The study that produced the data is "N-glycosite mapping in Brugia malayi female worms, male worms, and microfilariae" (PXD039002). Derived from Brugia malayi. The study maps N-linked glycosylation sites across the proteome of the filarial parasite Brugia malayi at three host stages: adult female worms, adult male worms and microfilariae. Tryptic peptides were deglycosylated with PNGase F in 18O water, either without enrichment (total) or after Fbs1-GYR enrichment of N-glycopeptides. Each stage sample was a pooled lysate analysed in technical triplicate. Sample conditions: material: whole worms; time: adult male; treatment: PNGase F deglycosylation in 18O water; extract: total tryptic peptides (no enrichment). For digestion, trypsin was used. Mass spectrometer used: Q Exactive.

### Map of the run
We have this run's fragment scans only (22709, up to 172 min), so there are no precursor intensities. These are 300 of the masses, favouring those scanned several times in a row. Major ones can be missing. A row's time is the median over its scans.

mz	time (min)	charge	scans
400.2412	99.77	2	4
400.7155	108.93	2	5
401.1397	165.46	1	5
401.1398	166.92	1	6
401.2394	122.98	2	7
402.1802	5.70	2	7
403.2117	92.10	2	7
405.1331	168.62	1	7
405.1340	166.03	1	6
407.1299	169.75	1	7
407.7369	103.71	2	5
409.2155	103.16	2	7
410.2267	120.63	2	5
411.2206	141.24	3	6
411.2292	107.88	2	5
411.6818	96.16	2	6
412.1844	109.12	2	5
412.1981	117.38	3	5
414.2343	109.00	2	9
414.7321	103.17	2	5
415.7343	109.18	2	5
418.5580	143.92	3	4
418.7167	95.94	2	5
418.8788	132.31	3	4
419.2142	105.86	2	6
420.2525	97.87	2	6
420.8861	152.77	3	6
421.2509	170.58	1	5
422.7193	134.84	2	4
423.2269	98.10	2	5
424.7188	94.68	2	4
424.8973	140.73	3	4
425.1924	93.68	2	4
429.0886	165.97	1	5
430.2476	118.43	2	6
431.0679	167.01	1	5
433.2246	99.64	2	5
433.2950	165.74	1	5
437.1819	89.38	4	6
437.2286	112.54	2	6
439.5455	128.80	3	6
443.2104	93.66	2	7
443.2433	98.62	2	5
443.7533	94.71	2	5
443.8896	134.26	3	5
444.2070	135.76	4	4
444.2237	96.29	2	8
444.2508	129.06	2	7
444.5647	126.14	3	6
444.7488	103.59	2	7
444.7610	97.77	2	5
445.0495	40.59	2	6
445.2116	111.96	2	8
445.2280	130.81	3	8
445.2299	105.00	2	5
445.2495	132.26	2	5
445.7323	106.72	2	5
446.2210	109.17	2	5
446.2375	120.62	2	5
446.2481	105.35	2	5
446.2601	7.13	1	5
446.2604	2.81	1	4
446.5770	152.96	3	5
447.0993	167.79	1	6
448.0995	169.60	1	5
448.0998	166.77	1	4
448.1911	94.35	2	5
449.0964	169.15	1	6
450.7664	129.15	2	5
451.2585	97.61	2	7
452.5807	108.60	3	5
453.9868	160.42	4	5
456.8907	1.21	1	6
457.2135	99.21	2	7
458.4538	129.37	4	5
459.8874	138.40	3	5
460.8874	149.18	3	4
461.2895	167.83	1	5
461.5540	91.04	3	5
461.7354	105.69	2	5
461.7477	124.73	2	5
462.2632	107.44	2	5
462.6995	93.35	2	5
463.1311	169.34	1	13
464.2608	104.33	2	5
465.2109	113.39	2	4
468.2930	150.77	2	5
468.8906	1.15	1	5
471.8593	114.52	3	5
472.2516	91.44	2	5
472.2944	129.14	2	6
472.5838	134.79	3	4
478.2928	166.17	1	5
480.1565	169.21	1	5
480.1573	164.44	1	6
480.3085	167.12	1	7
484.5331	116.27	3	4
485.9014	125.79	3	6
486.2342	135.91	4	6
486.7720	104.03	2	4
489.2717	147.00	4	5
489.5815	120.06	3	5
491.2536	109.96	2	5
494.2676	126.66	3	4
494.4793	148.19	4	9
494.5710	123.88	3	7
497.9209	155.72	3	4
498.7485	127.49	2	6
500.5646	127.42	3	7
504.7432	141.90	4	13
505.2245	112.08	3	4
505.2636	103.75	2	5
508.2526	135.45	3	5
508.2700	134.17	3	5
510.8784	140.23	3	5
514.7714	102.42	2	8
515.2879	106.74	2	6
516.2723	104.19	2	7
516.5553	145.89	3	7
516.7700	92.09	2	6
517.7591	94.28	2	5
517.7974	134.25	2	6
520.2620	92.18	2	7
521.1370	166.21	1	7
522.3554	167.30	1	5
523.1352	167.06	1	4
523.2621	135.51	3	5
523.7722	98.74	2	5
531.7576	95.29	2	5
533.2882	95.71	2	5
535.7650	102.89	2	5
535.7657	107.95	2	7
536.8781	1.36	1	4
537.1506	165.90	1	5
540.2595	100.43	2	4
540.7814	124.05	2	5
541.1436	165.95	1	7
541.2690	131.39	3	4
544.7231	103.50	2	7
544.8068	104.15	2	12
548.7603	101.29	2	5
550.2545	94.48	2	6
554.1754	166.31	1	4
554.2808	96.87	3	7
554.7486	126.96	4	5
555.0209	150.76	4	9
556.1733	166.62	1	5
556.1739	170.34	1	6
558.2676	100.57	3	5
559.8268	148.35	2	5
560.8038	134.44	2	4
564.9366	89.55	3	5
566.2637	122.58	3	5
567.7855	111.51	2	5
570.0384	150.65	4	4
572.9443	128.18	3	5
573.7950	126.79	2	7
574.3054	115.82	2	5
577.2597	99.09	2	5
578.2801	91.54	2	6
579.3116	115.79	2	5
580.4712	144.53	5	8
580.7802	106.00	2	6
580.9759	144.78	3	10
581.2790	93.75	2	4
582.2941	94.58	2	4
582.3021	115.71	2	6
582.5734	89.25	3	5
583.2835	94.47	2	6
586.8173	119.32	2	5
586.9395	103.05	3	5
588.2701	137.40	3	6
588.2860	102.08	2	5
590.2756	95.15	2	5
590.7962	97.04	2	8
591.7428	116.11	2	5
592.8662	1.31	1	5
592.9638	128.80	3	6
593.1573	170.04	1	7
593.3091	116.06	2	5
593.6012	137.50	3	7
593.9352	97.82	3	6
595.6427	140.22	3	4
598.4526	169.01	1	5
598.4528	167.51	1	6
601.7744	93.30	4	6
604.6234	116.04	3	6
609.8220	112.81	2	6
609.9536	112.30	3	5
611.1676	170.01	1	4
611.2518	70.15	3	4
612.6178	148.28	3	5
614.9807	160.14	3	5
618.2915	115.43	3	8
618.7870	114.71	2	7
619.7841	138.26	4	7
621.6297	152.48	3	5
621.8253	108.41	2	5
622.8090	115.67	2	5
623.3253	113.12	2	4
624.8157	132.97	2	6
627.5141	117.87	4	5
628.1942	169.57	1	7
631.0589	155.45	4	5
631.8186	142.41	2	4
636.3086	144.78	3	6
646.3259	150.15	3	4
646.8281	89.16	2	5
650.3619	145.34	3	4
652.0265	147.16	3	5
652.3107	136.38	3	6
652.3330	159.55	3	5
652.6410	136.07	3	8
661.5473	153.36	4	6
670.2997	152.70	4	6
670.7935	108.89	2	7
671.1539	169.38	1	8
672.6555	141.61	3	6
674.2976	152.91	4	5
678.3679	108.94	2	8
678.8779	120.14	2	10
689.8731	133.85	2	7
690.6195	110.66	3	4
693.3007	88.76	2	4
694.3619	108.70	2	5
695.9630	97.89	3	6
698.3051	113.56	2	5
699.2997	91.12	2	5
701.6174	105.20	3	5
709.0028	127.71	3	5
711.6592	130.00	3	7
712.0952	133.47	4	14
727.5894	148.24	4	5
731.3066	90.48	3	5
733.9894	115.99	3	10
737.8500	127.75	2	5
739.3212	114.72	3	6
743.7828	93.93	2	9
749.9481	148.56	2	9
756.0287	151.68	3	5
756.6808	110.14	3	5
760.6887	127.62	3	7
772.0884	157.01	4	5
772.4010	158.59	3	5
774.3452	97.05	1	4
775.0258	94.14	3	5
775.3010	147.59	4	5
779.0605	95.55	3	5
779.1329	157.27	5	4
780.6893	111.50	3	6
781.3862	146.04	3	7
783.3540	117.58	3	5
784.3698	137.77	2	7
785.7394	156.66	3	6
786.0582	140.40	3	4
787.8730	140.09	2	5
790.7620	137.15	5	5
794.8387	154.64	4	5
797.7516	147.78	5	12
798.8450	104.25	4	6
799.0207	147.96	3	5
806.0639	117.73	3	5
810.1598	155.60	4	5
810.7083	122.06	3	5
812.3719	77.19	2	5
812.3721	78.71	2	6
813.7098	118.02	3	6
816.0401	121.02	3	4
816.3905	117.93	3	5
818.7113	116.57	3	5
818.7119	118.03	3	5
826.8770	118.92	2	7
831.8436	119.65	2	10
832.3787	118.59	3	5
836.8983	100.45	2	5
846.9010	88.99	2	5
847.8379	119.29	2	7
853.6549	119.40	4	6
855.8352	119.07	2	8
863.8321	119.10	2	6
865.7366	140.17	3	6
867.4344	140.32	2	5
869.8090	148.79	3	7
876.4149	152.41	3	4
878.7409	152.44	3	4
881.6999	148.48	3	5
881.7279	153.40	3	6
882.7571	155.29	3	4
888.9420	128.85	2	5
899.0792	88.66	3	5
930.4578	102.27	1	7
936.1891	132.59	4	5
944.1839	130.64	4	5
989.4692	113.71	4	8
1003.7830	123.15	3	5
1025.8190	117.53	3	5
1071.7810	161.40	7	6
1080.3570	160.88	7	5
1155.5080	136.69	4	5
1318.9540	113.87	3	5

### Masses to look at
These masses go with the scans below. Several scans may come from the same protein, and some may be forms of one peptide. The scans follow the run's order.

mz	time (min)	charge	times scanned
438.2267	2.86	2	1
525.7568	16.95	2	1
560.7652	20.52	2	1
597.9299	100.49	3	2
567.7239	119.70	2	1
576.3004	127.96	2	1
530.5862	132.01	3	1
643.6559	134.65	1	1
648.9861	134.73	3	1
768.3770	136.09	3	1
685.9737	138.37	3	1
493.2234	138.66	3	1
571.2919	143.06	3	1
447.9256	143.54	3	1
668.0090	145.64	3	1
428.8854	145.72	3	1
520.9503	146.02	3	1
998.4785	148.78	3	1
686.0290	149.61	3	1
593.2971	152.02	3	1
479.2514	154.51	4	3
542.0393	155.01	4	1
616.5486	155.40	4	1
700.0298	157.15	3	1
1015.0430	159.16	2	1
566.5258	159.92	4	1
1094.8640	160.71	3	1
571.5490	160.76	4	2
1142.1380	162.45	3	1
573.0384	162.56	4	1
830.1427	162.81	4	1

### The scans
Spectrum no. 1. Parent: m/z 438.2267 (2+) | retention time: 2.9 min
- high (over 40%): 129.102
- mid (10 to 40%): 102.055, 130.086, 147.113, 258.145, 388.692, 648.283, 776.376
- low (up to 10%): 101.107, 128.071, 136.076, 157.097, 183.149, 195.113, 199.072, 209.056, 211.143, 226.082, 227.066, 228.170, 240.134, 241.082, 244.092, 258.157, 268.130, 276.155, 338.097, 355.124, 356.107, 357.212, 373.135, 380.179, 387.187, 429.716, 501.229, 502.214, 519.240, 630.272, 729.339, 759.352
Best hit: VKENEEK (98%)
From: Bm6219, isoform e (Bm6219, A0A1I9G7T8)
Ions assigned: 101.107: imm(K) | 102.055: imm(E) | 129.102: y1-18 | 130.086: y1-17 | 147.113: y1 | 211.143: b2-17 | 226.082: int EN-18 | 228.170: b2 | 244.092: int EN | 258.145: y2-18 | 276.155: y2 | 355.124: int ENE-18 | 357.212: b3 | 373.135: int ENE | 380.179: y6-17^2 | 387.187: y3-18 | 388.692: y6^2 | 429.716: precursor-17^2 | 501.229: y4-18 | 502.214: y4-17 | 519.240: y4 | 630.272: y5-18 | 648.283: y5 | 729.339: b6 | 759.352: y6-17 | 776.376: y6

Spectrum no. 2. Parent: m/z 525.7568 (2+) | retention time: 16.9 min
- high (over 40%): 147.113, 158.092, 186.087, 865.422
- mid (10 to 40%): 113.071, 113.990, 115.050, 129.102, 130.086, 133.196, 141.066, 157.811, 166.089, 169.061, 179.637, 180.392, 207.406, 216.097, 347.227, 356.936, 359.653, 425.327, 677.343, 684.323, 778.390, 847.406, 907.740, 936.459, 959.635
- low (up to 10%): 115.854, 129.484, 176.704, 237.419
Best hit: NASTSQDSLK (99%)
From: Bm6219, isoform e (Bm6219, A0A1I9G7T8)
Ions assigned: 129.102: y1-18 | 130.086: y1-17 | 147.113: y1 | 158.092: a2 | 169.061: b2-17 | 186.087: b2 | 216.097: int SQ | 347.227: y3 | 677.343: y6 | 778.390: y7 | 847.406: y8-18 | 865.422: y8 | 936.459: y9

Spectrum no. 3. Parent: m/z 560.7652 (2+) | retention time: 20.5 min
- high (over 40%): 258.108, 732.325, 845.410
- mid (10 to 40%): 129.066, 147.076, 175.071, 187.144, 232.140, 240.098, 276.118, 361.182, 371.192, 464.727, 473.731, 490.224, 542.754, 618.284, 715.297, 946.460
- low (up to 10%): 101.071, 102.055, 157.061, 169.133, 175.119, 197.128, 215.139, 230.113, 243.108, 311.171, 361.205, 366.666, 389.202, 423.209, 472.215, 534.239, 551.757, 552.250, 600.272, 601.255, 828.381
Best hit: SSTLNQEEGR (99%)
From: Bm9383 (Bm9383, A0A4E9FN22)
Ions assigned: 101.071: imm(Q) | 102.055: imm(E) | 147.076: a2 | 157.061: b2-18 | 175.071: b2 | 175.119: y1 | 187.144: int TL-28 | 197.128: int TL-18 | 215.139: int TL | 232.140: y2 | 243.108: int NQ | 258.108: b3-18 | 276.118: b3 | 361.182: y3 | 361.205: a4 | 366.666: y6^2 | 371.192: b4-18 | 389.202: b4 | 423.209: y7^2 | 464.727: y8-18^2 | 472.215: y4-18 | 473.731: y8^2 | 490.224: y4 | 551.757: precursor-18^2 | 552.250: precursor-17^2 | 600.272: y5-18 | 601.255: y5-17 | 618.284: y5 | 715.297: y6-17 | 732.325: y6 | 828.381: y7-17 | 845.410: y7 | 946.460: y8

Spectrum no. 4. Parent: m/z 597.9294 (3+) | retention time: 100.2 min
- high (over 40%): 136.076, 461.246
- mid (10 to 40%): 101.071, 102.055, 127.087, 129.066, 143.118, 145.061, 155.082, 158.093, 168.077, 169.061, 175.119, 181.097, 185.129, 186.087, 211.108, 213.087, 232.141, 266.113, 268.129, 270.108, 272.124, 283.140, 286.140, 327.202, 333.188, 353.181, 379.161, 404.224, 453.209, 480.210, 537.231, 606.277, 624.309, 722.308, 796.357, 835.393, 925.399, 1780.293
Best hit: none found

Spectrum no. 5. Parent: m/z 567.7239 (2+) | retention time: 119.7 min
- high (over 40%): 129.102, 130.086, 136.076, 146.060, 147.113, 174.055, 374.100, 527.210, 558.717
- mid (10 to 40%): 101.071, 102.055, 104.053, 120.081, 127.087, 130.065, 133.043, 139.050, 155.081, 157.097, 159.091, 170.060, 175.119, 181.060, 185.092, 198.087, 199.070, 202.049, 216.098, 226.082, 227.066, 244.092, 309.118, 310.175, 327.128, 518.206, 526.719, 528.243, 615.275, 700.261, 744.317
Best hit: TFC[Carbamidomethyl]DDSDFK (35%)
From: Neur_chan_LBD domain-containing protein (Bma-lgc-21, A0A4E9F189), if the peptide is right
Ions assigned: 120.081: imm(F) | 129.102: y1-18 | 130.086: y1-17 | 133.043: imm(C(cam)) | 147.113: y1 | 558.717: precursor-18^2

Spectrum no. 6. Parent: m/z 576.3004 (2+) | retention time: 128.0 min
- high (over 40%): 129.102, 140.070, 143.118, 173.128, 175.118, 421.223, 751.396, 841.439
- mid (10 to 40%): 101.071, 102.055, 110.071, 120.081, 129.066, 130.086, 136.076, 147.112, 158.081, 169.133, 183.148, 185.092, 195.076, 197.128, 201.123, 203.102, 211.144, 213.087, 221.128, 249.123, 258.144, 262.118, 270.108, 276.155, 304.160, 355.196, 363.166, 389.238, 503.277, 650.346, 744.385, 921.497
Best hit: ETGITFNLEK (99%)
From: Bm6219, isoform e (Bm6219, A0A1I9G7T8)
Ions assigned: 102.055: a1 | 120.081: imm(F) | 129.102: y1-18 | 130.086: y1-17 | 147.112: y1 | 203.102: a2 | 213.087: b2-18 | 258.144: y2-18 | 270.108: b3-18 | 276.155: y2 | 363.166: int TFN | 389.238: y3 | 503.277: y4 | 650.346: y5 | 751.396: y6 | 921.497: y8

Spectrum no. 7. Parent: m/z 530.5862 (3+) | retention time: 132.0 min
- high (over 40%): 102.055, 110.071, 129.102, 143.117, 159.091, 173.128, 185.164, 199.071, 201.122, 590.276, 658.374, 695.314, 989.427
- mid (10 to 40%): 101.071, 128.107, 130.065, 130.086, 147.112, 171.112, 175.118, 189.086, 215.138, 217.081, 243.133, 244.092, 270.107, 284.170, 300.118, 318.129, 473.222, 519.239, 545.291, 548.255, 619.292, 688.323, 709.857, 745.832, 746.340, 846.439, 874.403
Best hit: VTDTAIDWSESTHK (99%)
From: Bm6219, isoform e (Bm6219, A0A1I9G7T8)
Ions assigned: 102.055: imm(E) | 110.071: imm(H) | 129.102: y1-18 | 130.086: y1-17 | 147.112: y1 | 159.091: imm(W) | 173.128: a2 | 201.122: b2 | 284.170: y2 | 300.118: int TDT-18 | 318.129: int TDT | 688.323: y6 | 695.314: y12^2 | 745.832: y13^2 | 746.340: y13^2 13C | 874.403: y7 | 989.427: y8

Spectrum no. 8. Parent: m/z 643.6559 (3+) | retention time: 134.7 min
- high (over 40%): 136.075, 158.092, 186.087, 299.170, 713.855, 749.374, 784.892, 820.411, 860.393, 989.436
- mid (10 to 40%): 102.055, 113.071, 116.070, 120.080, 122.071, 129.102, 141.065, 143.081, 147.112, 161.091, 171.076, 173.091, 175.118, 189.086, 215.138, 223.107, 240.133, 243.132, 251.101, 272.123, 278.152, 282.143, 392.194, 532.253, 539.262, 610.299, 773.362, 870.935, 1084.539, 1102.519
Best hit: TSTAAAGERPAEAALPMER (90%)
From: Spectrin beta chain (Bma-unc-70, A0A1I9G2K0)
Ions assigned: 102.055: imm(E) | 143.081: int AA | 158.092: y1-17 | 161.091: a2 | 171.076: b2-18 | 173.091: int TA | 175.118: y1 | 189.086: b2 | 272.123: b3-18 | 532.253: y4 | 713.855: y13^2 | 749.374: y14^2 | 784.892: y15^2 | 820.411: y16^2 | 870.935: y17^2 | 1084.539: y10
Likely co-fragmented peptide: NALESYAFNMK/2 at m/z 644.30, with 147.112: y1 | 186.087: b2 | 278.152: y2 | 299.170: b3 | 392.194: y3 | 539.262: y4 | 610.299: y5 | 773.362: y6 | 860.393: y7 | 989.436: y8 | 1102.519: y9

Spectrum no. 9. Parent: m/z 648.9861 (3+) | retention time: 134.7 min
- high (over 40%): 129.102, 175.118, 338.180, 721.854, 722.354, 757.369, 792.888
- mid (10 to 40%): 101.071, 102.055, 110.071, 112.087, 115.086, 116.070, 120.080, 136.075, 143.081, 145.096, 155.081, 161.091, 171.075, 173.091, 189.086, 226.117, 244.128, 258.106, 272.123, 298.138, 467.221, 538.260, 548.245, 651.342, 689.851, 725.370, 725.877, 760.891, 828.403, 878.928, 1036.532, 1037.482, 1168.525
Against scan 8, the neutral mass is about 15.99 Da heavier. Recurring here: that scan's b2 and y1. Moved by the same mass, divided by the ion's charge: that scan's y4 to 548.245, y13^2 to 721.854, y14^2 to 757.369, y15^2 to 792.888, y16^2 to 828.403.
Best hit: TSTAAAGERPAEAALPM[Oxidation]ER (90%)
From: Spectrin beta chain (Bma-unc-70, A0A1I9G2K0)
Ions assigned: 102.055: imm(E) | 112.087: imm(R-17) | 161.091: a2 | 171.075: b2-18 | 175.118: y1 | 189.086: b2 | 226.117: int TAA-18 | 244.128: int TAA | 258.106: int AGE | 272.123: b3-18 | 298.138: int PAE | 548.245: y4 | 689.851: y13-64^2 | 721.854: y13^2 | 722.354: y13^2 13C | 725.370: y14-64^2 | 725.877: y14-64^2 13C | 757.369: y14^2 | 760.891: y15-64^2 | 792.888: y15^2 | 828.403: y16^2 | 878.928: y17^2 | 1036.532: y10-64

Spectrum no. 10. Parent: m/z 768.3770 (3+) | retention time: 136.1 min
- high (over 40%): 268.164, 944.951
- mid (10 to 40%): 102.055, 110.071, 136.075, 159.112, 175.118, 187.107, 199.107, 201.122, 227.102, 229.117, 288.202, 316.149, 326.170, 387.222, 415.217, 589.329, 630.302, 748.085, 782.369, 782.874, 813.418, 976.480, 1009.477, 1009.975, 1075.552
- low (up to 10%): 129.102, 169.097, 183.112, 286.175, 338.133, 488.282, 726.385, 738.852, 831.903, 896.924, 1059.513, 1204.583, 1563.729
Best hit: VSVEPEVSGSQEVYSHTAELR (99%)
From: Bm6219, isoform e (Bm6219, A0A1I9G7T8)
Ions assigned: 102.055: imm(E) | 110.071: imm(H) | 136.075: imm(Y) | 159.112: a2 | 169.097: b2-18 | 175.118: y1 | 187.107: b2 | 199.107: int EP-28 | 201.122: int VE-28 | 227.102: int EP | 229.117: int VE | 268.164: b3-18 | 286.175: b3 | 288.202: y2 | 316.149: int SVE | 326.170: int VEP | 387.222: a4 | 415.217: b4 | 488.282: y4 | 589.329: y5 | 726.385: y6 | 738.852: y13^2 | 782.369: y14^2 | 782.874: y14^2 13C | 813.418: y7 | 831.903: y15^2 | 944.951: y17^2 | 976.480: y8 | 1009.477: y18^2 | 1009.975: y18^2 13C | 1075.552: y9 | 1204.583: y10 | 1563.729: y14

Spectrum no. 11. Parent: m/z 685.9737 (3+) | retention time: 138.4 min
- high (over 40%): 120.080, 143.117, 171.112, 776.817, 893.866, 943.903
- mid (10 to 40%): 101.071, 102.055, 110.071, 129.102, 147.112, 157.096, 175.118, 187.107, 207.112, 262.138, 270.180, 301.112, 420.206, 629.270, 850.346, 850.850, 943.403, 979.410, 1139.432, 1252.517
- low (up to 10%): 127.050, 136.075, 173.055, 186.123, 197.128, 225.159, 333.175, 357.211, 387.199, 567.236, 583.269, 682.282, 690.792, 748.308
Best hit: AVVSFGDQLC[Carbamidomethyl]SDGHYSADK (99%)
From: Spectrin beta chain (Bma-unc-70, A0A1I9G2K0)
Ions assigned: 101.071: imm(Q) | 110.071: imm(H) | 120.080: imm(F) | 129.102: y1-18 | 136.075: imm(Y) | 143.117: a2 | 147.112: y1 | 171.112: b2 | 173.055: int GD | 187.107: int VS | 262.138: y2 | 270.180: b3 | 301.112: int GDQ | 333.175: y3 | 357.211: b4 | 420.206: y4 | 583.269: y5 | 629.270: y17^3 | 682.282: y12-17^2 | 690.792: y12^2 | 748.308: y13^2 | 776.817: y14^2 | 850.346: y15^2 | 850.850: y15^2 13C | 893.866: y16^2 | 943.403: y17^2 | 943.903: y17^2 13C | 979.410: y9 | 1139.432: y10 | 1252.517: y11

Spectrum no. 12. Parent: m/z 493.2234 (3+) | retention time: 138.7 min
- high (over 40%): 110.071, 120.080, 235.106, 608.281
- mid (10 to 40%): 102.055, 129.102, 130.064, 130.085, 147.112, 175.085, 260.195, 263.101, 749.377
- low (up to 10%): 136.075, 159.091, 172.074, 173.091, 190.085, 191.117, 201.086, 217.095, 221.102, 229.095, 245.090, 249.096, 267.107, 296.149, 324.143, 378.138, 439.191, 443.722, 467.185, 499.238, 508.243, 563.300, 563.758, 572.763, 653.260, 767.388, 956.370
Best hit: DFAEEHWSSEIK (99%)
From: Bm6219, isoform e (Bm6219, A0A1I9G7T8)
Ions assigned: 102.055: imm(E) | 110.071: imm(H) | 120.080: imm(F) | 129.102: y1-18 | 130.085: y1-17 | 147.112: y1 | 159.091: imm(W) | 173.091: int AE-28 | 201.086: int AE | 235.106: a2 | 245.090: b2-18 | 249.096: int EH-18 | 260.195: y2 | 263.101: b2 | 267.107: int EH | 296.149: int HW-28 | 324.143: int HW | 443.722: y7^2 | 467.185: int AEEH | 499.238: y8-18^2 | 508.243: y8^2 | 563.300: y5 | 563.758: y9-18^2 | 572.763: y9^2 | 608.281: y10^2 | 749.377: y6

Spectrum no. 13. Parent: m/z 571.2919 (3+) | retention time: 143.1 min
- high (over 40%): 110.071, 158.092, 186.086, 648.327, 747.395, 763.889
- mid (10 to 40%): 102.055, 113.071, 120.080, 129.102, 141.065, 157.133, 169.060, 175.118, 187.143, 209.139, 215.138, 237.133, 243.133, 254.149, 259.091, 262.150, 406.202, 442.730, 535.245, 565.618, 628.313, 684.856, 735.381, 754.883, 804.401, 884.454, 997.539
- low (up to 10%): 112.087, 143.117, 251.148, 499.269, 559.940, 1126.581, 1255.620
Best hit: NAGTIEEIHVLESSGR (99%)
From: Bm6219, isoform e (Bm6219, A0A1I9G7T8)
Ions assigned: 102.055: imm(E) | 110.071: imm(H) | 112.087: imm(R-17) | 158.092: a2 | 169.060: b2-17 | 175.118: y1 | 186.086: b2 | 187.143: int TI-28 | 209.139: int HV-28 | 215.138: int TI | 237.133: int HV | 243.133: int IE | 251.148: int IH | 259.091: int EE | 406.202: y4 | 442.730: y8^2 | 499.269: y9^2 | 535.245: y5 | 565.618: precursor-17^3 | 628.313: y11^2 | 648.327: y6 | 684.856: y12^2 | 735.381: y13^2 | 747.395: y7 | 754.883: y14-18^2 | 763.889: y14^2 | 884.454: y8 | 997.539: y9 | 1126.581: y10 | 1255.620: y11

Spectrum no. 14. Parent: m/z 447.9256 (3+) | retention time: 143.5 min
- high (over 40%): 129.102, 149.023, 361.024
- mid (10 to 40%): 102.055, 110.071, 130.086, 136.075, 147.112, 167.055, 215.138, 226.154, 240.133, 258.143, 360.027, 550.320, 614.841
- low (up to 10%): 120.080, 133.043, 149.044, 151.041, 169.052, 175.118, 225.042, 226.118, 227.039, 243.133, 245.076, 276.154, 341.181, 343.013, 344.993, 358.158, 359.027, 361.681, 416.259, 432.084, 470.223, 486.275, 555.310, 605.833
Best hit: IEKPKDEIIEK (99%)
From: Bm6219, isoform e (Bm6219, A0A1I9G7T8)
Ions assigned: 102.055: imm(E) | 129.102: y1-18 | 130.086: y1-17 | 147.112: y1 | 215.138: a2 | 243.133: b2 | 258.143: y2-18 | 276.154: y2 | 341.181: int PKD | 358.158: int DEI | 470.223: int PKDE | 486.275: y8^2 | 550.320: y9^2 | 605.833: y10-18^2 | 614.841: y10^2

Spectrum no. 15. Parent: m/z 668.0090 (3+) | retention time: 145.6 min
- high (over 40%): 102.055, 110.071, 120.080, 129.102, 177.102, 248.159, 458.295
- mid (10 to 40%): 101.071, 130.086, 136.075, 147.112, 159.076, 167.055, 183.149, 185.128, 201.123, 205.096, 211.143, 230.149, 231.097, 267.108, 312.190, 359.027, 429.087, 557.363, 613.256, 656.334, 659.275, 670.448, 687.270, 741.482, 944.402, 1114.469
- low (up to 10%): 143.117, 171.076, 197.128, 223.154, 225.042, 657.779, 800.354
Best hit: GFESEHISGSTEALVPLTK (99%)
From: Bm6219, isoform e (Bm6219, A0A1I9G7T8)
Ions assigned: 102.055: imm(E) | 110.071: imm(H) | 120.080: imm(F) | 129.102: y1-18 | 130.086: y1-17 | 147.112: y1 | 177.102: a2 | 183.149: int PL-28 | 185.128: int AL | 197.128: int VP | 201.123: int IS | 205.096: b2 | 211.143: int PL | 230.149: y2-18 | 231.097: int TE | 248.159: y2 | 267.108: int EH | 312.190: int PLT | 458.295: y4 | 557.363: y5 | 657.779: b13-18^2 | 659.275: a6 | 670.448: y6 | 687.270: b6 | 741.482: y7 | 800.354: b7 | 944.402: b9 | 1114.469: b11-18

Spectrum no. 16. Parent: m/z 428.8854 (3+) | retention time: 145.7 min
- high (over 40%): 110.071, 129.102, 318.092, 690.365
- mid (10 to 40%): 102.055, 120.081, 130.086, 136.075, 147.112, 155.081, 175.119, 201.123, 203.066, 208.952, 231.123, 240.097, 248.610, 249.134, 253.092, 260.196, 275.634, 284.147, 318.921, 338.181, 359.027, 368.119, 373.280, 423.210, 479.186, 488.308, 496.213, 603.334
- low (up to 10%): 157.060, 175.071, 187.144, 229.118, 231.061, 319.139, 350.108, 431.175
Best hit: KHDDVSDDLLK (99%)
From: Spectrin beta chain (Bma-unc-70, A0A1I9G2K0)
Ions assigned: 110.071: imm(H) | 129.102: y1-18 | 130.086: y1-17 | 147.112: y1 | 175.071: int SD-28 | 187.144: y3^2 | 201.123: int DL-28 | 203.066: int SD | 229.118: int DL | 231.061: int DD | 240.097: b4-17^2 | 248.610: b4^2 | 249.134: b2-17 | 253.092: int HD | 260.196: y2 | 318.092: int SDD | 368.119: int HDD | 373.280: y3 | 423.210: precursor-17^3 | 431.175: int SDDL | 479.186: b4-17 | 488.308: y4 | 496.213: b4 | 603.334: y5 | 690.365: y6

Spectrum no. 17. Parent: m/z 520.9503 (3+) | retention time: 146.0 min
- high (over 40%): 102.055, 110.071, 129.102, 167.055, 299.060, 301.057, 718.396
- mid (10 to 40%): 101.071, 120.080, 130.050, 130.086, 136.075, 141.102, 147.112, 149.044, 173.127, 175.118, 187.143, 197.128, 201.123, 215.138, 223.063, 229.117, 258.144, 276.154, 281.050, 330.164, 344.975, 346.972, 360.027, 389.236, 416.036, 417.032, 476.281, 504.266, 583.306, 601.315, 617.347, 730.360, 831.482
Best hit: KLEETEITLDLEK (99%)
From: Bm6219, isoform e (Bm6219, A0A1I9G7T8)
Ions assigned: 102.055: imm(E) | 129.102: y1-18 | 130.086: y1-17 | 147.112: y1 | 258.144: y2-18 | 276.154: y2 | 330.164: int TLD | 389.236: y3 | 504.266: y4 | 583.306: b5-18 | 601.315: b5 | 617.347: y5 | 718.396: y6 | 730.360: b6 | 831.482: y7

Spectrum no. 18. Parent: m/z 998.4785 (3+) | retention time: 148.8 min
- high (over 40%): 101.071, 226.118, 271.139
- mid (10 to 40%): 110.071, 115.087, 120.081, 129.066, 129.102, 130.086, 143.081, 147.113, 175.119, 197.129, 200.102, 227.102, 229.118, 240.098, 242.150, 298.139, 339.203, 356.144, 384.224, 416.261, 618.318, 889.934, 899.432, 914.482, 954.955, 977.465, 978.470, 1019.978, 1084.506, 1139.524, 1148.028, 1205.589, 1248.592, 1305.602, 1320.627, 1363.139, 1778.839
Best hit: AAQIDSLQQMEPQLEEMHPEEVEAIK (90%)
From: Spectrin beta chain (Bma-unc-70, A0A1I9G2K0)
Ions assigned: 101.071: imm(Q) | 110.071: imm(H) | 115.087: a2 | 129.102: y1-18 | 130.086: y1-17 | 143.081: b2 | 147.113: y1 | 271.139: b3 | 339.203: int PQL | 356.144: int PEE | 384.224: b4 | 889.934: y15^2 | 914.482: y8 | 1019.978: y17^2 | 1139.524: y19-17^2 | 1148.028: y19^2 | 1305.602: y22^2

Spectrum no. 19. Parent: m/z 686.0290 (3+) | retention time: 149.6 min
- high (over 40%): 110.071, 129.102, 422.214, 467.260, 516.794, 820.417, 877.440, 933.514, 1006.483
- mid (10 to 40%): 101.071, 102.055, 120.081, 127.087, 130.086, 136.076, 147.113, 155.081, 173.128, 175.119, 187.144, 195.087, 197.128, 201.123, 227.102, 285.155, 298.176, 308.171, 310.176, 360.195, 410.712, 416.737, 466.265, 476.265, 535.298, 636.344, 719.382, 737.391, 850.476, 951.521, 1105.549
Best hit: HGINITTLTVEGPEQGVYK (99%)
From: Bm6219, isoform e (Bm6219, A0A1I9G7T8)
Ions assigned: 101.071: imm(Q) | 102.055: imm(E) | 110.071: imm(H) | 127.087: int GP-28 | 129.102: y1-18 | 130.086: y1-17 | 136.076: imm(Y) | 147.113: y1 | 155.081: int GP | 173.128: int TV-28 | 195.087: b2 | 201.123: int TV | 227.102: int PE | 285.155: int GIN | 308.171: b3 | 310.176: y2 | 360.195: b7-18^2 | 410.712: y7^2 | 416.737: b8-18^2 | 422.214: b4 | 466.265: y4 | 467.260: b9-18^2 | 476.265: b9^2 | 516.794: b10-18^2 | 535.298: b5 | 636.344: b6 | 719.382: b7-18 | 737.391: b7 | 820.417: y7 | 850.476: b8 | 877.440: y8 | 933.514: b9-18 | 951.521: b9 | 1006.483: y9 | 1105.549: y10

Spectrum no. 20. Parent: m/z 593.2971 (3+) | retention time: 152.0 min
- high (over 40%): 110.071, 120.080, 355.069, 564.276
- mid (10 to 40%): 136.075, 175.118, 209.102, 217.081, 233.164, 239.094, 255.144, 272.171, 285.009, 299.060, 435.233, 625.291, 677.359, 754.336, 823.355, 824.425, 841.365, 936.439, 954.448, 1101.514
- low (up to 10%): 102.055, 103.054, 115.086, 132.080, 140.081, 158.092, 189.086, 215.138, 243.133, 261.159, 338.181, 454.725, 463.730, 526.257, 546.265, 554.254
Best hit: SESLHAESIFIEYPR (99%)
From: Bm6219, isoform e (Bm6219, A0A1I9G7T8)
Ions assigned: 102.055: imm(E) | 110.071: imm(H) | 120.080: imm(F) | 136.075: imm(Y) | 158.092: y1-17 | 175.118: y1 | 189.086: a2 | 209.102: int HA | 215.138: int IE-28 | 217.081: b2 | 233.164: int IF-28 | 243.133: int IE | 255.144: y2-17 | 261.159: int IF | 272.171: y2 | 338.181: int SLH | 435.233: y3 | 526.257: a5 | 546.265: y4-18 | 554.254: b5 | 564.276: y4 | 625.291: b6 | 677.359: y5 | 754.336: b7 | 823.355: b8-18 | 824.425: y6 | 841.365: b8 | 936.439: b9-18 | 954.448: b9 | 1101.514: b10

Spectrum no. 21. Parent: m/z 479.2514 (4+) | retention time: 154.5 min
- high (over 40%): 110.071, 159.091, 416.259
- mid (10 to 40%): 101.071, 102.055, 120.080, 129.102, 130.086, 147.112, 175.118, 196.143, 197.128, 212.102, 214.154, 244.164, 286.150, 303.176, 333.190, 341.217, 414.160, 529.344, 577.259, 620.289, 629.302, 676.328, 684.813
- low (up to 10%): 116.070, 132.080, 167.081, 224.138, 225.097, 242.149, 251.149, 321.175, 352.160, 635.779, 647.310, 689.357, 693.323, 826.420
Best hit: QLLHVDHPNSDEILQR (90%)
From: Spectrin beta chain (Bma-unc-70, A0A1I9G2K0)
Ions assigned: 101.071: a1 | 102.055: imm(E) | 110.071: imm(H) | 175.118: y1 | 212.102: int PN | 214.154: a2 | 224.138: b2-18 | 242.149: b2 | 251.149: int LH | 286.150: y2-17 | 303.176: y2 | 352.160: int HVD | 414.160: int PNSD | 416.259: y3 | 529.344: y4 | 620.289: b11-17^2 | 684.813: b12-17^2 | 689.357: b6-17 | 693.323: b12^2 | 826.420: b7-17

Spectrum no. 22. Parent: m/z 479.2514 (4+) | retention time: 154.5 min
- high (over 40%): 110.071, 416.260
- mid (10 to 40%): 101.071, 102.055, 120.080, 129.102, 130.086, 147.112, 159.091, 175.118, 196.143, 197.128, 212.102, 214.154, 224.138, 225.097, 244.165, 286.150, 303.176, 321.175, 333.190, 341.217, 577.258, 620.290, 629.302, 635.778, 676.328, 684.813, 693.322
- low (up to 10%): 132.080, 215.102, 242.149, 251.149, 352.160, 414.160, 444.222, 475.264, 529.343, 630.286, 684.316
Same precursor as scan 21 and at about the same time. Shared peaks include that scan's b2, b12^2, y1, y2, y3 and y4.
Best hit: QLLHVDHPNSDEILQR (90%)
From: Spectrin beta chain (Bma-unc-70, A0A1I9G2K0)
Ions assigned: 101.071: a1 | 102.055: imm(E) | 110.071: imm(H) | 175.118: y1 | 212.102: int PN | 214.154: a2 | 215.102: int VD | 224.138: b2-18 | 242.149: b2 | 251.149: int LH | 286.150: y2-17 | 303.176: y2 | 352.160: int HVD | 414.160: int PNSD | 416.260: y3 | 475.264: b4-17 | 529.343: y4 | 620.290: b11-17^2 | 684.316: b12-18^2 | 684.813: b12-17^2 | 693.322: b12^2

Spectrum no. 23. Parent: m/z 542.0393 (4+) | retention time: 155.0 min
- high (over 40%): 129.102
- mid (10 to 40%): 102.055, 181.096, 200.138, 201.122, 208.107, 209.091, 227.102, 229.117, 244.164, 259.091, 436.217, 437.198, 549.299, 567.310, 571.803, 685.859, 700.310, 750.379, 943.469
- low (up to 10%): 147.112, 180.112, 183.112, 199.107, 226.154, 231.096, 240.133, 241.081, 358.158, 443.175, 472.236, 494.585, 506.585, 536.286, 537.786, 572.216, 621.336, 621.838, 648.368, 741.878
Best hit: QPLDIVEEVAKPESEEKPK (99%)
From: Bm6219, isoform e (Bm6219, A0A1I9G7T8)
Ions assigned: 102.055: imm(E) | 129.102: y1-18 | 147.112: y1 | 199.107: int PE-28 | 200.138: int AK | 201.122: int LD-28 | 208.107: b2-18 | 209.091: b2-17 | 226.154: y2-18 | 227.102: int PE | 229.117: int LD | 231.096: int EE-28 | 241.081: int EE-18 | 244.164: y2 | 259.091: int EE | 358.158: int VEE | 436.217: b4-18 | 437.198: b4-17 | 443.175: int PESE | 472.236: y8^2 | 536.286: y9^2 | 549.299: b5-18 | 567.310: b5 | 571.803: y10^2 | 572.216: int PESEE | 621.336: y11^2 | 621.838: y11^2 13C | 648.368: b6-18 | 685.859: y12^2 | 700.310: int PESEEK | 750.379: y13^2 | 943.469: y8

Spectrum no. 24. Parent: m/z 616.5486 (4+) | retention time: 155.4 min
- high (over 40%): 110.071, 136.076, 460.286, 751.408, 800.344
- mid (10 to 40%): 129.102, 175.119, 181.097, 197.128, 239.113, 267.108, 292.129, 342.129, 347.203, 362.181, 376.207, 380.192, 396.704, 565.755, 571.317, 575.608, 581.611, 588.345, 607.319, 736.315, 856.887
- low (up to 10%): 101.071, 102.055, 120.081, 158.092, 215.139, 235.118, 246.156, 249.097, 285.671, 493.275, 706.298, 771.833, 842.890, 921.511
Best hit: HELINPHC[Carbamidomethyl]EPEDAGLYQLTAR (99%)
From: Bm6219, isoform e (Bm6219, A0A1I9G7T8)
Ions assigned: 101.071: imm(Q) | 102.055: imm(E) | 110.071: imm(H) | 136.076: imm(Y) | 158.092: y1-17 | 175.119: y1 | 197.128: int LT-18 | 215.139: int LT | 235.118: int PH | 239.113: a2 | 246.156: y2 | 249.097: b2-18 | 267.108: b2 | 285.671: y5-18^2 | 292.129: int YQ | 342.129: int PED | 347.203: y3 | 362.181: b3-18 | 376.207: y6^2 | 380.192: b3 | 460.286: y4 | 493.275: b4 | 565.755: b9^2 | 571.317: y5-17 | 588.345: y5 | 607.319: b5 | 736.315: b12^2 | 751.408: y6 | 771.833: b13^2 | 800.344: b14^2 | 856.887: b15^2 | 921.511: y8

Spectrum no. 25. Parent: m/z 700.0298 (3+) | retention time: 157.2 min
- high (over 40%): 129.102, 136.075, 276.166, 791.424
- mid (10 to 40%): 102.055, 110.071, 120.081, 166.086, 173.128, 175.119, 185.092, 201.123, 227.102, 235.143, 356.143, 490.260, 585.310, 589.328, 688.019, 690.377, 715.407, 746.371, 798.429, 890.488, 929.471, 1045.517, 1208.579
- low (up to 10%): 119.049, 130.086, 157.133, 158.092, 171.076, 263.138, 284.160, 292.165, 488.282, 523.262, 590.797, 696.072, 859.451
Best hit: VYKPEEIGEYVTTVVDTR (99%)
From: Bm6219, isoform e (Bm6219, A0A1I9G7T8)
Ions assigned: 102.055: imm(E) | 136.075: imm(Y) | 158.092: y1-17 | 173.128: int VT-28 | 175.119: y1 | 201.123: int VT | 227.102: int PE | 235.143: a2 | 263.138: b2 | 276.166: y2 | 292.165: int YK | 356.143: int PEE | 488.282: b4 | 490.260: y4 | 523.262: b9^2 | 589.328: y5 | 690.377: y6 | 746.371: b6 | 791.424: y7 | 859.451: b7 | 890.488: y8 | 1045.517: b9 | 1208.579: b10

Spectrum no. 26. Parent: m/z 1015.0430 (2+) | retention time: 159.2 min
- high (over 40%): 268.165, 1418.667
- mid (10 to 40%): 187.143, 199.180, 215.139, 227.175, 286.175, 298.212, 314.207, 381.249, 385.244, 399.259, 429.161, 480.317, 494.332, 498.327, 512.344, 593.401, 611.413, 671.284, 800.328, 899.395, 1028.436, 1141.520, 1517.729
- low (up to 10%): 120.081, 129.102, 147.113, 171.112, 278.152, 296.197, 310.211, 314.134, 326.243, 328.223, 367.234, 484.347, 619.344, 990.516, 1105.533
Best hit: LLATLVPTDDLEEVEIMK (99%)
From: Spectrin beta chain (Bma-unc-70, A0A1I9G2K0)
Ions assigned: 129.102: y1-18 | 147.113: y1 | 187.143: int TL-28 | 199.180: a2 | 215.139: int TL | 227.175: b2 | 268.165: int LAT-18 | 278.152: y2 | 286.175: int LAT | 296.197: int TLV-18 | 298.212: b3 | 310.211: int LVP | 314.134: int PTD | 314.207: int TLV | 381.249: b4-18 | 385.244: int ATLV | 399.259: b4 | 429.161: int PTDD | 484.347: a5 | 494.332: b5-18 | 512.344: b5 | 593.401: b6-18 | 611.413: b6 | 619.344: y5 | 671.284: int PTDDLE | 990.516: y8 | 1105.533: y9 | 1418.667: y12 | 1517.729: y13

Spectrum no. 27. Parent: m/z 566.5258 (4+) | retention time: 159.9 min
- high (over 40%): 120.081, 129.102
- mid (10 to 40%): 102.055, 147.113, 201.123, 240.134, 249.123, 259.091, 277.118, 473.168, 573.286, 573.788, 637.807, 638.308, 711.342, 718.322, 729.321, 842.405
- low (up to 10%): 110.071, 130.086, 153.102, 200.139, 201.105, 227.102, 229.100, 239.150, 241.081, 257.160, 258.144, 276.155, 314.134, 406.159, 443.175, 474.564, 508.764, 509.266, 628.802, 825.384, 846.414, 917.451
Best hit: KQPMEDIFEEVAKPESEEK (99%)
From: Bm6219, isoform e (Bm6219, A0A1I9G7T8)
Ions assigned: 102.055: imm(E) | 120.081: b2-18^2 | 129.102: y1-18 | 130.086: y1-17 | 147.113: y1 | 200.139: int AK | 201.105: int PM-28 | 227.102: int PE | 229.100: int PM | 239.150: b2-18 | 240.134: b2-17 | 241.081: int EE-18 | 249.123: int FE-28 | 257.160: b2 | 258.144: y2-18 | 259.091: int EE | 276.155: y2 | 277.118: int FE | 314.134: int PES | 406.159: int FEE | 443.175: int PESE | 473.168: int PMED | 474.564: y12^3 | 508.764: y9^2 | 509.266: y9^2 13C | 573.286: y10^2 | 573.788: y10^2 13C | 628.802: y11-18^2 | 637.807: y11^2 | 638.308: y11^2 13C | 711.342: y12^2 | 718.322: y6 | 729.321: b6 | 842.405: b7 | 846.414: y7 | 917.451: y8

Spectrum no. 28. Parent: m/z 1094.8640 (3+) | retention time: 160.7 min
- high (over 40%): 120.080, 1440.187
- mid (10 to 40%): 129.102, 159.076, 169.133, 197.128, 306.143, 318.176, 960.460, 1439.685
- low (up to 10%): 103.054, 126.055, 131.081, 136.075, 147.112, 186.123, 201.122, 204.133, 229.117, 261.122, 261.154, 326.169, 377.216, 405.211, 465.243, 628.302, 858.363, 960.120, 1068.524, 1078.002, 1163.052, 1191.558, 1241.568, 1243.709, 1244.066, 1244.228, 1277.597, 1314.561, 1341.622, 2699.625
Best hit: SAFVPVEATGGLGTRPAELDIDIDDDYFGGGK (90%)
From: Bm6563 (Bm6563, A0A4E9F1V4)
Ions assigned: 120.080: imm(F) | 129.102: y1-18 | 131.081: y3^2 | 136.075: imm(Y) | 147.112: y1 | 159.076: b2 | 169.133: int VP-28 | 186.123: y2-18 | 197.128: int VP | 201.122: int VE-28 | 204.133: y2 | 229.117: int VE | 261.154: y3 | 306.143: b3 | 318.176: y4 | 326.169: int PVE | 377.216: a4 | 405.211: b4 | 465.243: y5 | 628.302: y6 | 858.363: y8 | 1341.622: y26^2 | 1439.685: y28^2 | 1440.187: y28^2 13C

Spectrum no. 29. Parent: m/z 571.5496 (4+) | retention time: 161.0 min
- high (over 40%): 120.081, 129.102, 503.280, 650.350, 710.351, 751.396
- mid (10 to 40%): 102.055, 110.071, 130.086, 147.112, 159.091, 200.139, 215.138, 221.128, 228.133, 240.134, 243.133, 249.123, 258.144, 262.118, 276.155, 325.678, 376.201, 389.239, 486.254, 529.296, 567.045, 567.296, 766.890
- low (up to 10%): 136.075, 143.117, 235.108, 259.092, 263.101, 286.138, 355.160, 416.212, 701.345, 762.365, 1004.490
Against scan 6, the neutral mass is about 1131.58 Da heavier. The peaks in common include scan 6's y1, y2, y3, y4, y5 and y6.
Best hit: LEKDFEELKETGITFNLEK (99%)
From: Bm6219, isoform e (Bm6219, A0A1I9G7T8)
Ions assigned: 102.055: imm(E) | 120.081: imm(F) | 129.102: y1-18 | 130.086: y1-17 | 147.112: y1 | 200.139: int NL-28 | 215.138: a2 | 221.128: int TF-28 | 228.133: int NL | 235.108: int DF-28 | 243.133: b2 | 249.123: int TF | 258.144: y2-18 | 259.092: int EE | 262.118: int FN | 263.101: int DF | 276.155: y2 | 325.678: y5^2 | 376.201: y6^2 | 389.239: y3 | 416.212: int KETG | 486.254: b4 | 503.280: y4 | 567.045: precursor-18^4 | 567.296: precursor-17^4 | 650.350: y5 | 701.345: b12-18^2 | 710.351: b12^2 | 751.396: y6 | 762.365: b6 | 766.890: b13^2 | 1004.490: b8

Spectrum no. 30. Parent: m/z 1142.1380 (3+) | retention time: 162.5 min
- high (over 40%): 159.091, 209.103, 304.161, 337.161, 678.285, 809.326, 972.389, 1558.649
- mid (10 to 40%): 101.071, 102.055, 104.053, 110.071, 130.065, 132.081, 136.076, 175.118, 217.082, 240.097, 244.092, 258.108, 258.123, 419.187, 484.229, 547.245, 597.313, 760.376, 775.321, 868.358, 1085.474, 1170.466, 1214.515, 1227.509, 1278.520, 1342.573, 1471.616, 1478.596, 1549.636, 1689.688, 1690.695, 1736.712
Best hit: AHQFLYDC[Carbamidomethyl]NEAEAWMSEQELYMMQDER (99%)
From: Spectrin beta chain (Bma-unc-70, A0A1I9G2K0)
Ions assigned: 101.071: imm(Q) | 102.055: imm(E) | 104.053: imm(M) | 110.071: imm(H) | 136.076: imm(Y) | 159.091: imm(W) | 175.118: y1 | 209.103: b2 | 217.082: int SE | 240.097: int EQ-18 | 244.092: int NE | 258.108: int EQ | 258.123: int AW | 304.161: y2 | 337.161: b3 | 419.187: y3 | 484.229: b4 | 547.245: y4 | 597.313: b5 | 678.285: y5 | 760.376: b6 | 775.321: b13^2 | 809.326: y6 | 868.358: b14^2 | 972.389: y7 | 1085.474: y8 | 1170.466: b19^2 | 1214.515: y9 | 1278.520: b10 | 1342.573: y10 | 1471.616: y11 | 1478.596: b12 | 1549.636: b13 | 1558.649: y12 | 1689.688: y13 | 1690.695: y13 13C

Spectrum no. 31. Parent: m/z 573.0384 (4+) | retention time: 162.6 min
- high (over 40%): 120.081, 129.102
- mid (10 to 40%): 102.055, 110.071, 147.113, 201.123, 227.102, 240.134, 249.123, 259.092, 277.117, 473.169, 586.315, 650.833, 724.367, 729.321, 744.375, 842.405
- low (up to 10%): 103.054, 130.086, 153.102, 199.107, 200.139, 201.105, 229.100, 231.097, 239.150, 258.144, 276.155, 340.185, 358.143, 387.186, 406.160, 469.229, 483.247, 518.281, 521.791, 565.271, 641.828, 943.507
Best hit: KQPMEDIFEEVAKPEIEEK (99%)
From: Bm6219, isoform e (Bm6219, A0A1I9G7T8)
Ions assigned: 102.055: imm(E) | 120.081: b2-18^2 | 129.102: y1-18 | 130.086: y1-17 | 147.113: y1 | 199.107: int PE-28 | 200.139: int AK | 201.105: int PM-28 | 227.102: int PE | 229.100: int PM | 231.097: int EE-28 | 239.150: b2-18 | 240.134: b2-17 | 249.123: int FE-28 | 258.144: y2-18 | 259.092: int EE | 276.155: y2 | 277.117: int FE | 340.185: int PEI | 358.143: int PME | 387.186: y3-18 | 406.160: int FEE | 469.229: int PEIE | 473.169: int PMED | 483.247: y12^3 | 518.281: y4 | 521.791: y9^2 | 586.315: y10^2 | 641.828: y11-18^2 | 650.833: y11^2 | 724.367: y12^2 | 729.321: b6 | 744.375: y6 | 842.405: b7 | 943.507: y8

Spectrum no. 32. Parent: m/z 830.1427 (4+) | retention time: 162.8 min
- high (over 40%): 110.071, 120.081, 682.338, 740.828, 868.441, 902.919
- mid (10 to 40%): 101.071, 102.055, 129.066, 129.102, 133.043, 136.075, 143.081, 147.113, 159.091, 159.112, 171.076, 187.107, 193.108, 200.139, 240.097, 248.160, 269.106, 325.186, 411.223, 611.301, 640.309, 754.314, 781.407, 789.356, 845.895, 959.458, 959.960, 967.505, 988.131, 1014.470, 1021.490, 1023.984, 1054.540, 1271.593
Best hit: HMEENILFHAEEPLNLEGC[Carbamidomethyl]SVSVAAEYTK (99%)
From: Spectrin beta chain (Bma-unc-70, A0A1I9G2K0)
Ions assigned: 102.055: imm(E) | 110.071: imm(H) | 120.081: imm(F) | 129.102: y1-18 | 133.043: imm(C(cam)) | 136.075: imm(Y) | 143.081: int AA | 147.113: y1 | 159.112: int SV-28 | 187.107: int SV | 248.160: y2 | 269.106: b2 | 325.186: int PLN | 411.223: y3 | 611.301: y5 | 682.338: y6 | 740.828: b12^2 | 754.314: b6 | 781.407: y7 | 789.356: b13^2 | 845.895: b14^2 | 868.441: y8 | 902.919: b15^2 | 959.458: b16^2 | 959.960: b16^2 13C | 967.505: y9 | 1014.470: b8 | 1023.984: b17^2 | 1054.540: y10 | 1271.593: y12

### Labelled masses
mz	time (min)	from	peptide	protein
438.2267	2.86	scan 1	VKENEEK	Bm6219, isoform e (A0A1I9G7T8)
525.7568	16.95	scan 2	NASTSQDSLK	Bm6219, isoform e (A0A1I9G7T8)
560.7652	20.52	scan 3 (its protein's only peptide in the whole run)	SSTLNQEEGR	Bm9383 (A0A4E9FN22) (rests on one peptide)
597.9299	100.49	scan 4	no label	-
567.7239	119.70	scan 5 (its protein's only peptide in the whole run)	TFC[Carbamidomethyl]DDSDFK (only a guess)	Bma-lgc-21, if the peptide is right (rests on one peptide)
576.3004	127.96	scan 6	ETGITFNLEK	Bm6219, isoform e (A0A1I9G7T8)
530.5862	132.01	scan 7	VTDTAIDWSESTHK	Bm6219, isoform e (A0A1I9G7T8)
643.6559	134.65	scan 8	TSTAAAGERPAEAALPMER	Bma-unc-70
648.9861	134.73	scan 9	TSTAAAGERPAEAALPM[Oxidation]ER	Bma-unc-70
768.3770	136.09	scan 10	VSVEPEVSGSQEVYSHTAELR	Bm6219, isoform e (A0A1I9G7T8)
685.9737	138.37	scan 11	AVVSFGDQLC[Carbamidomethyl]SDGHYSADK	Bma-unc-70
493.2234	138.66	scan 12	DFAEEHWSSEIK	Bm6219, isoform e (A0A1I9G7T8)
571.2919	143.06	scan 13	NAGTIEEIHVLESSGR	Bm6219, isoform e (A0A1I9G7T8)
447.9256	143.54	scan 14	IEKPKDEIIEK	Bm6219, isoform e (A0A1I9G7T8)
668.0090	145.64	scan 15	GFESEHISGSTEALVPLTK	Bm6219, isoform e (A0A1I9G7T8)
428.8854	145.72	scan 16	KHDDVSDDLLK	Bma-unc-70
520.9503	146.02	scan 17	KLEETEITLDLEK	Bm6219, isoform e (A0A1I9G7T8)
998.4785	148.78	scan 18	AAQIDSLQQMEPQLEEMHPEEVEAIK	Bma-unc-70
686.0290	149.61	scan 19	HGINITTLTVEGPEQGVYK	Bm6219, isoform e (A0A1I9G7T8)
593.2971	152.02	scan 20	SESLHAESIFIEYPR	Bm6219, isoform e (A0A1I9G7T8)
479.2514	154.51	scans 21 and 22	QLLHVDHPNSDEILQR	Bma-unc-70
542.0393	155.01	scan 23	QPLDIVEEVAKPESEEKPK	Bm6219, isoform e (A0A1I9G7T8)
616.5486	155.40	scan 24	HELINPHC[Carbamidomethyl]EPEDAGLYQLTAR	Bm6219, isoform e (A0A1I9G7T8)
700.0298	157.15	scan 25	VYKPEEIGEYVTTVVDTR	Bm6219, isoform e (A0A1I9G7T8)
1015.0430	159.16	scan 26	LLATLVPTDDLEEVEIMK	Bma-unc-70
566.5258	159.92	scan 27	KQPMEDIFEEVAKPESEEK	Bm6219, isoform e (A0A1I9G7T8)
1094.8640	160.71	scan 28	SAFVPVEATGGLGTRPAELDIDIDDDYFGGGK	Bm6563 (A0A4E9F1V4)
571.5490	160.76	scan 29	LEKDFEELKETGITFNLEK	Bm6219, isoform e (A0A1I9G7T8)
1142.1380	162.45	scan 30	AHQFLYDC[Carbamidomethyl]NEAEAWMSEQELYMMQDER	Bma-unc-70
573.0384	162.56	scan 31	KQPMEDIFEEVAKPEIEEK	Bm6219, isoform e (A0A1I9G7T8)
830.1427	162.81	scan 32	HMEENILFHAEEPLNLEGC[Carbamidomethyl]SVSVAAEYTK	Bma-unc-70

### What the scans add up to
- Scans 1, 2, 6, 7, 10, 12, 13, 14, 15, 17, 19, 20, 23, 24, 25, 27, 29 and 31: 18 peptides of Bm6219, isoform e (Bm6219, A0A1I9G7T8). These scans cover residues 11-20, 69-84, 88-99, 158-176, 1330-1350, 1520-1540, 1690-1703, 1965-1979, 2027-2044, 6907-6925, 7025-7043, 7355-7373, 8768-8786, 10007-10017, 10047-10065, 10168-10180 and 13629-13635 of its 14223 residues.
- Scans 8, 9, 11, 16, 18, 21, 22, 26, 30 and 32: 8 peptides of Spectrin beta chain (Bma-unc-70, A0A1I9G2K0). These scans cover residues 839-849, 925-942, 968-983, 1281-1299, 1506-1531, 1667-1693, 2188-2206 and 2320-2348 of its 2416 residues.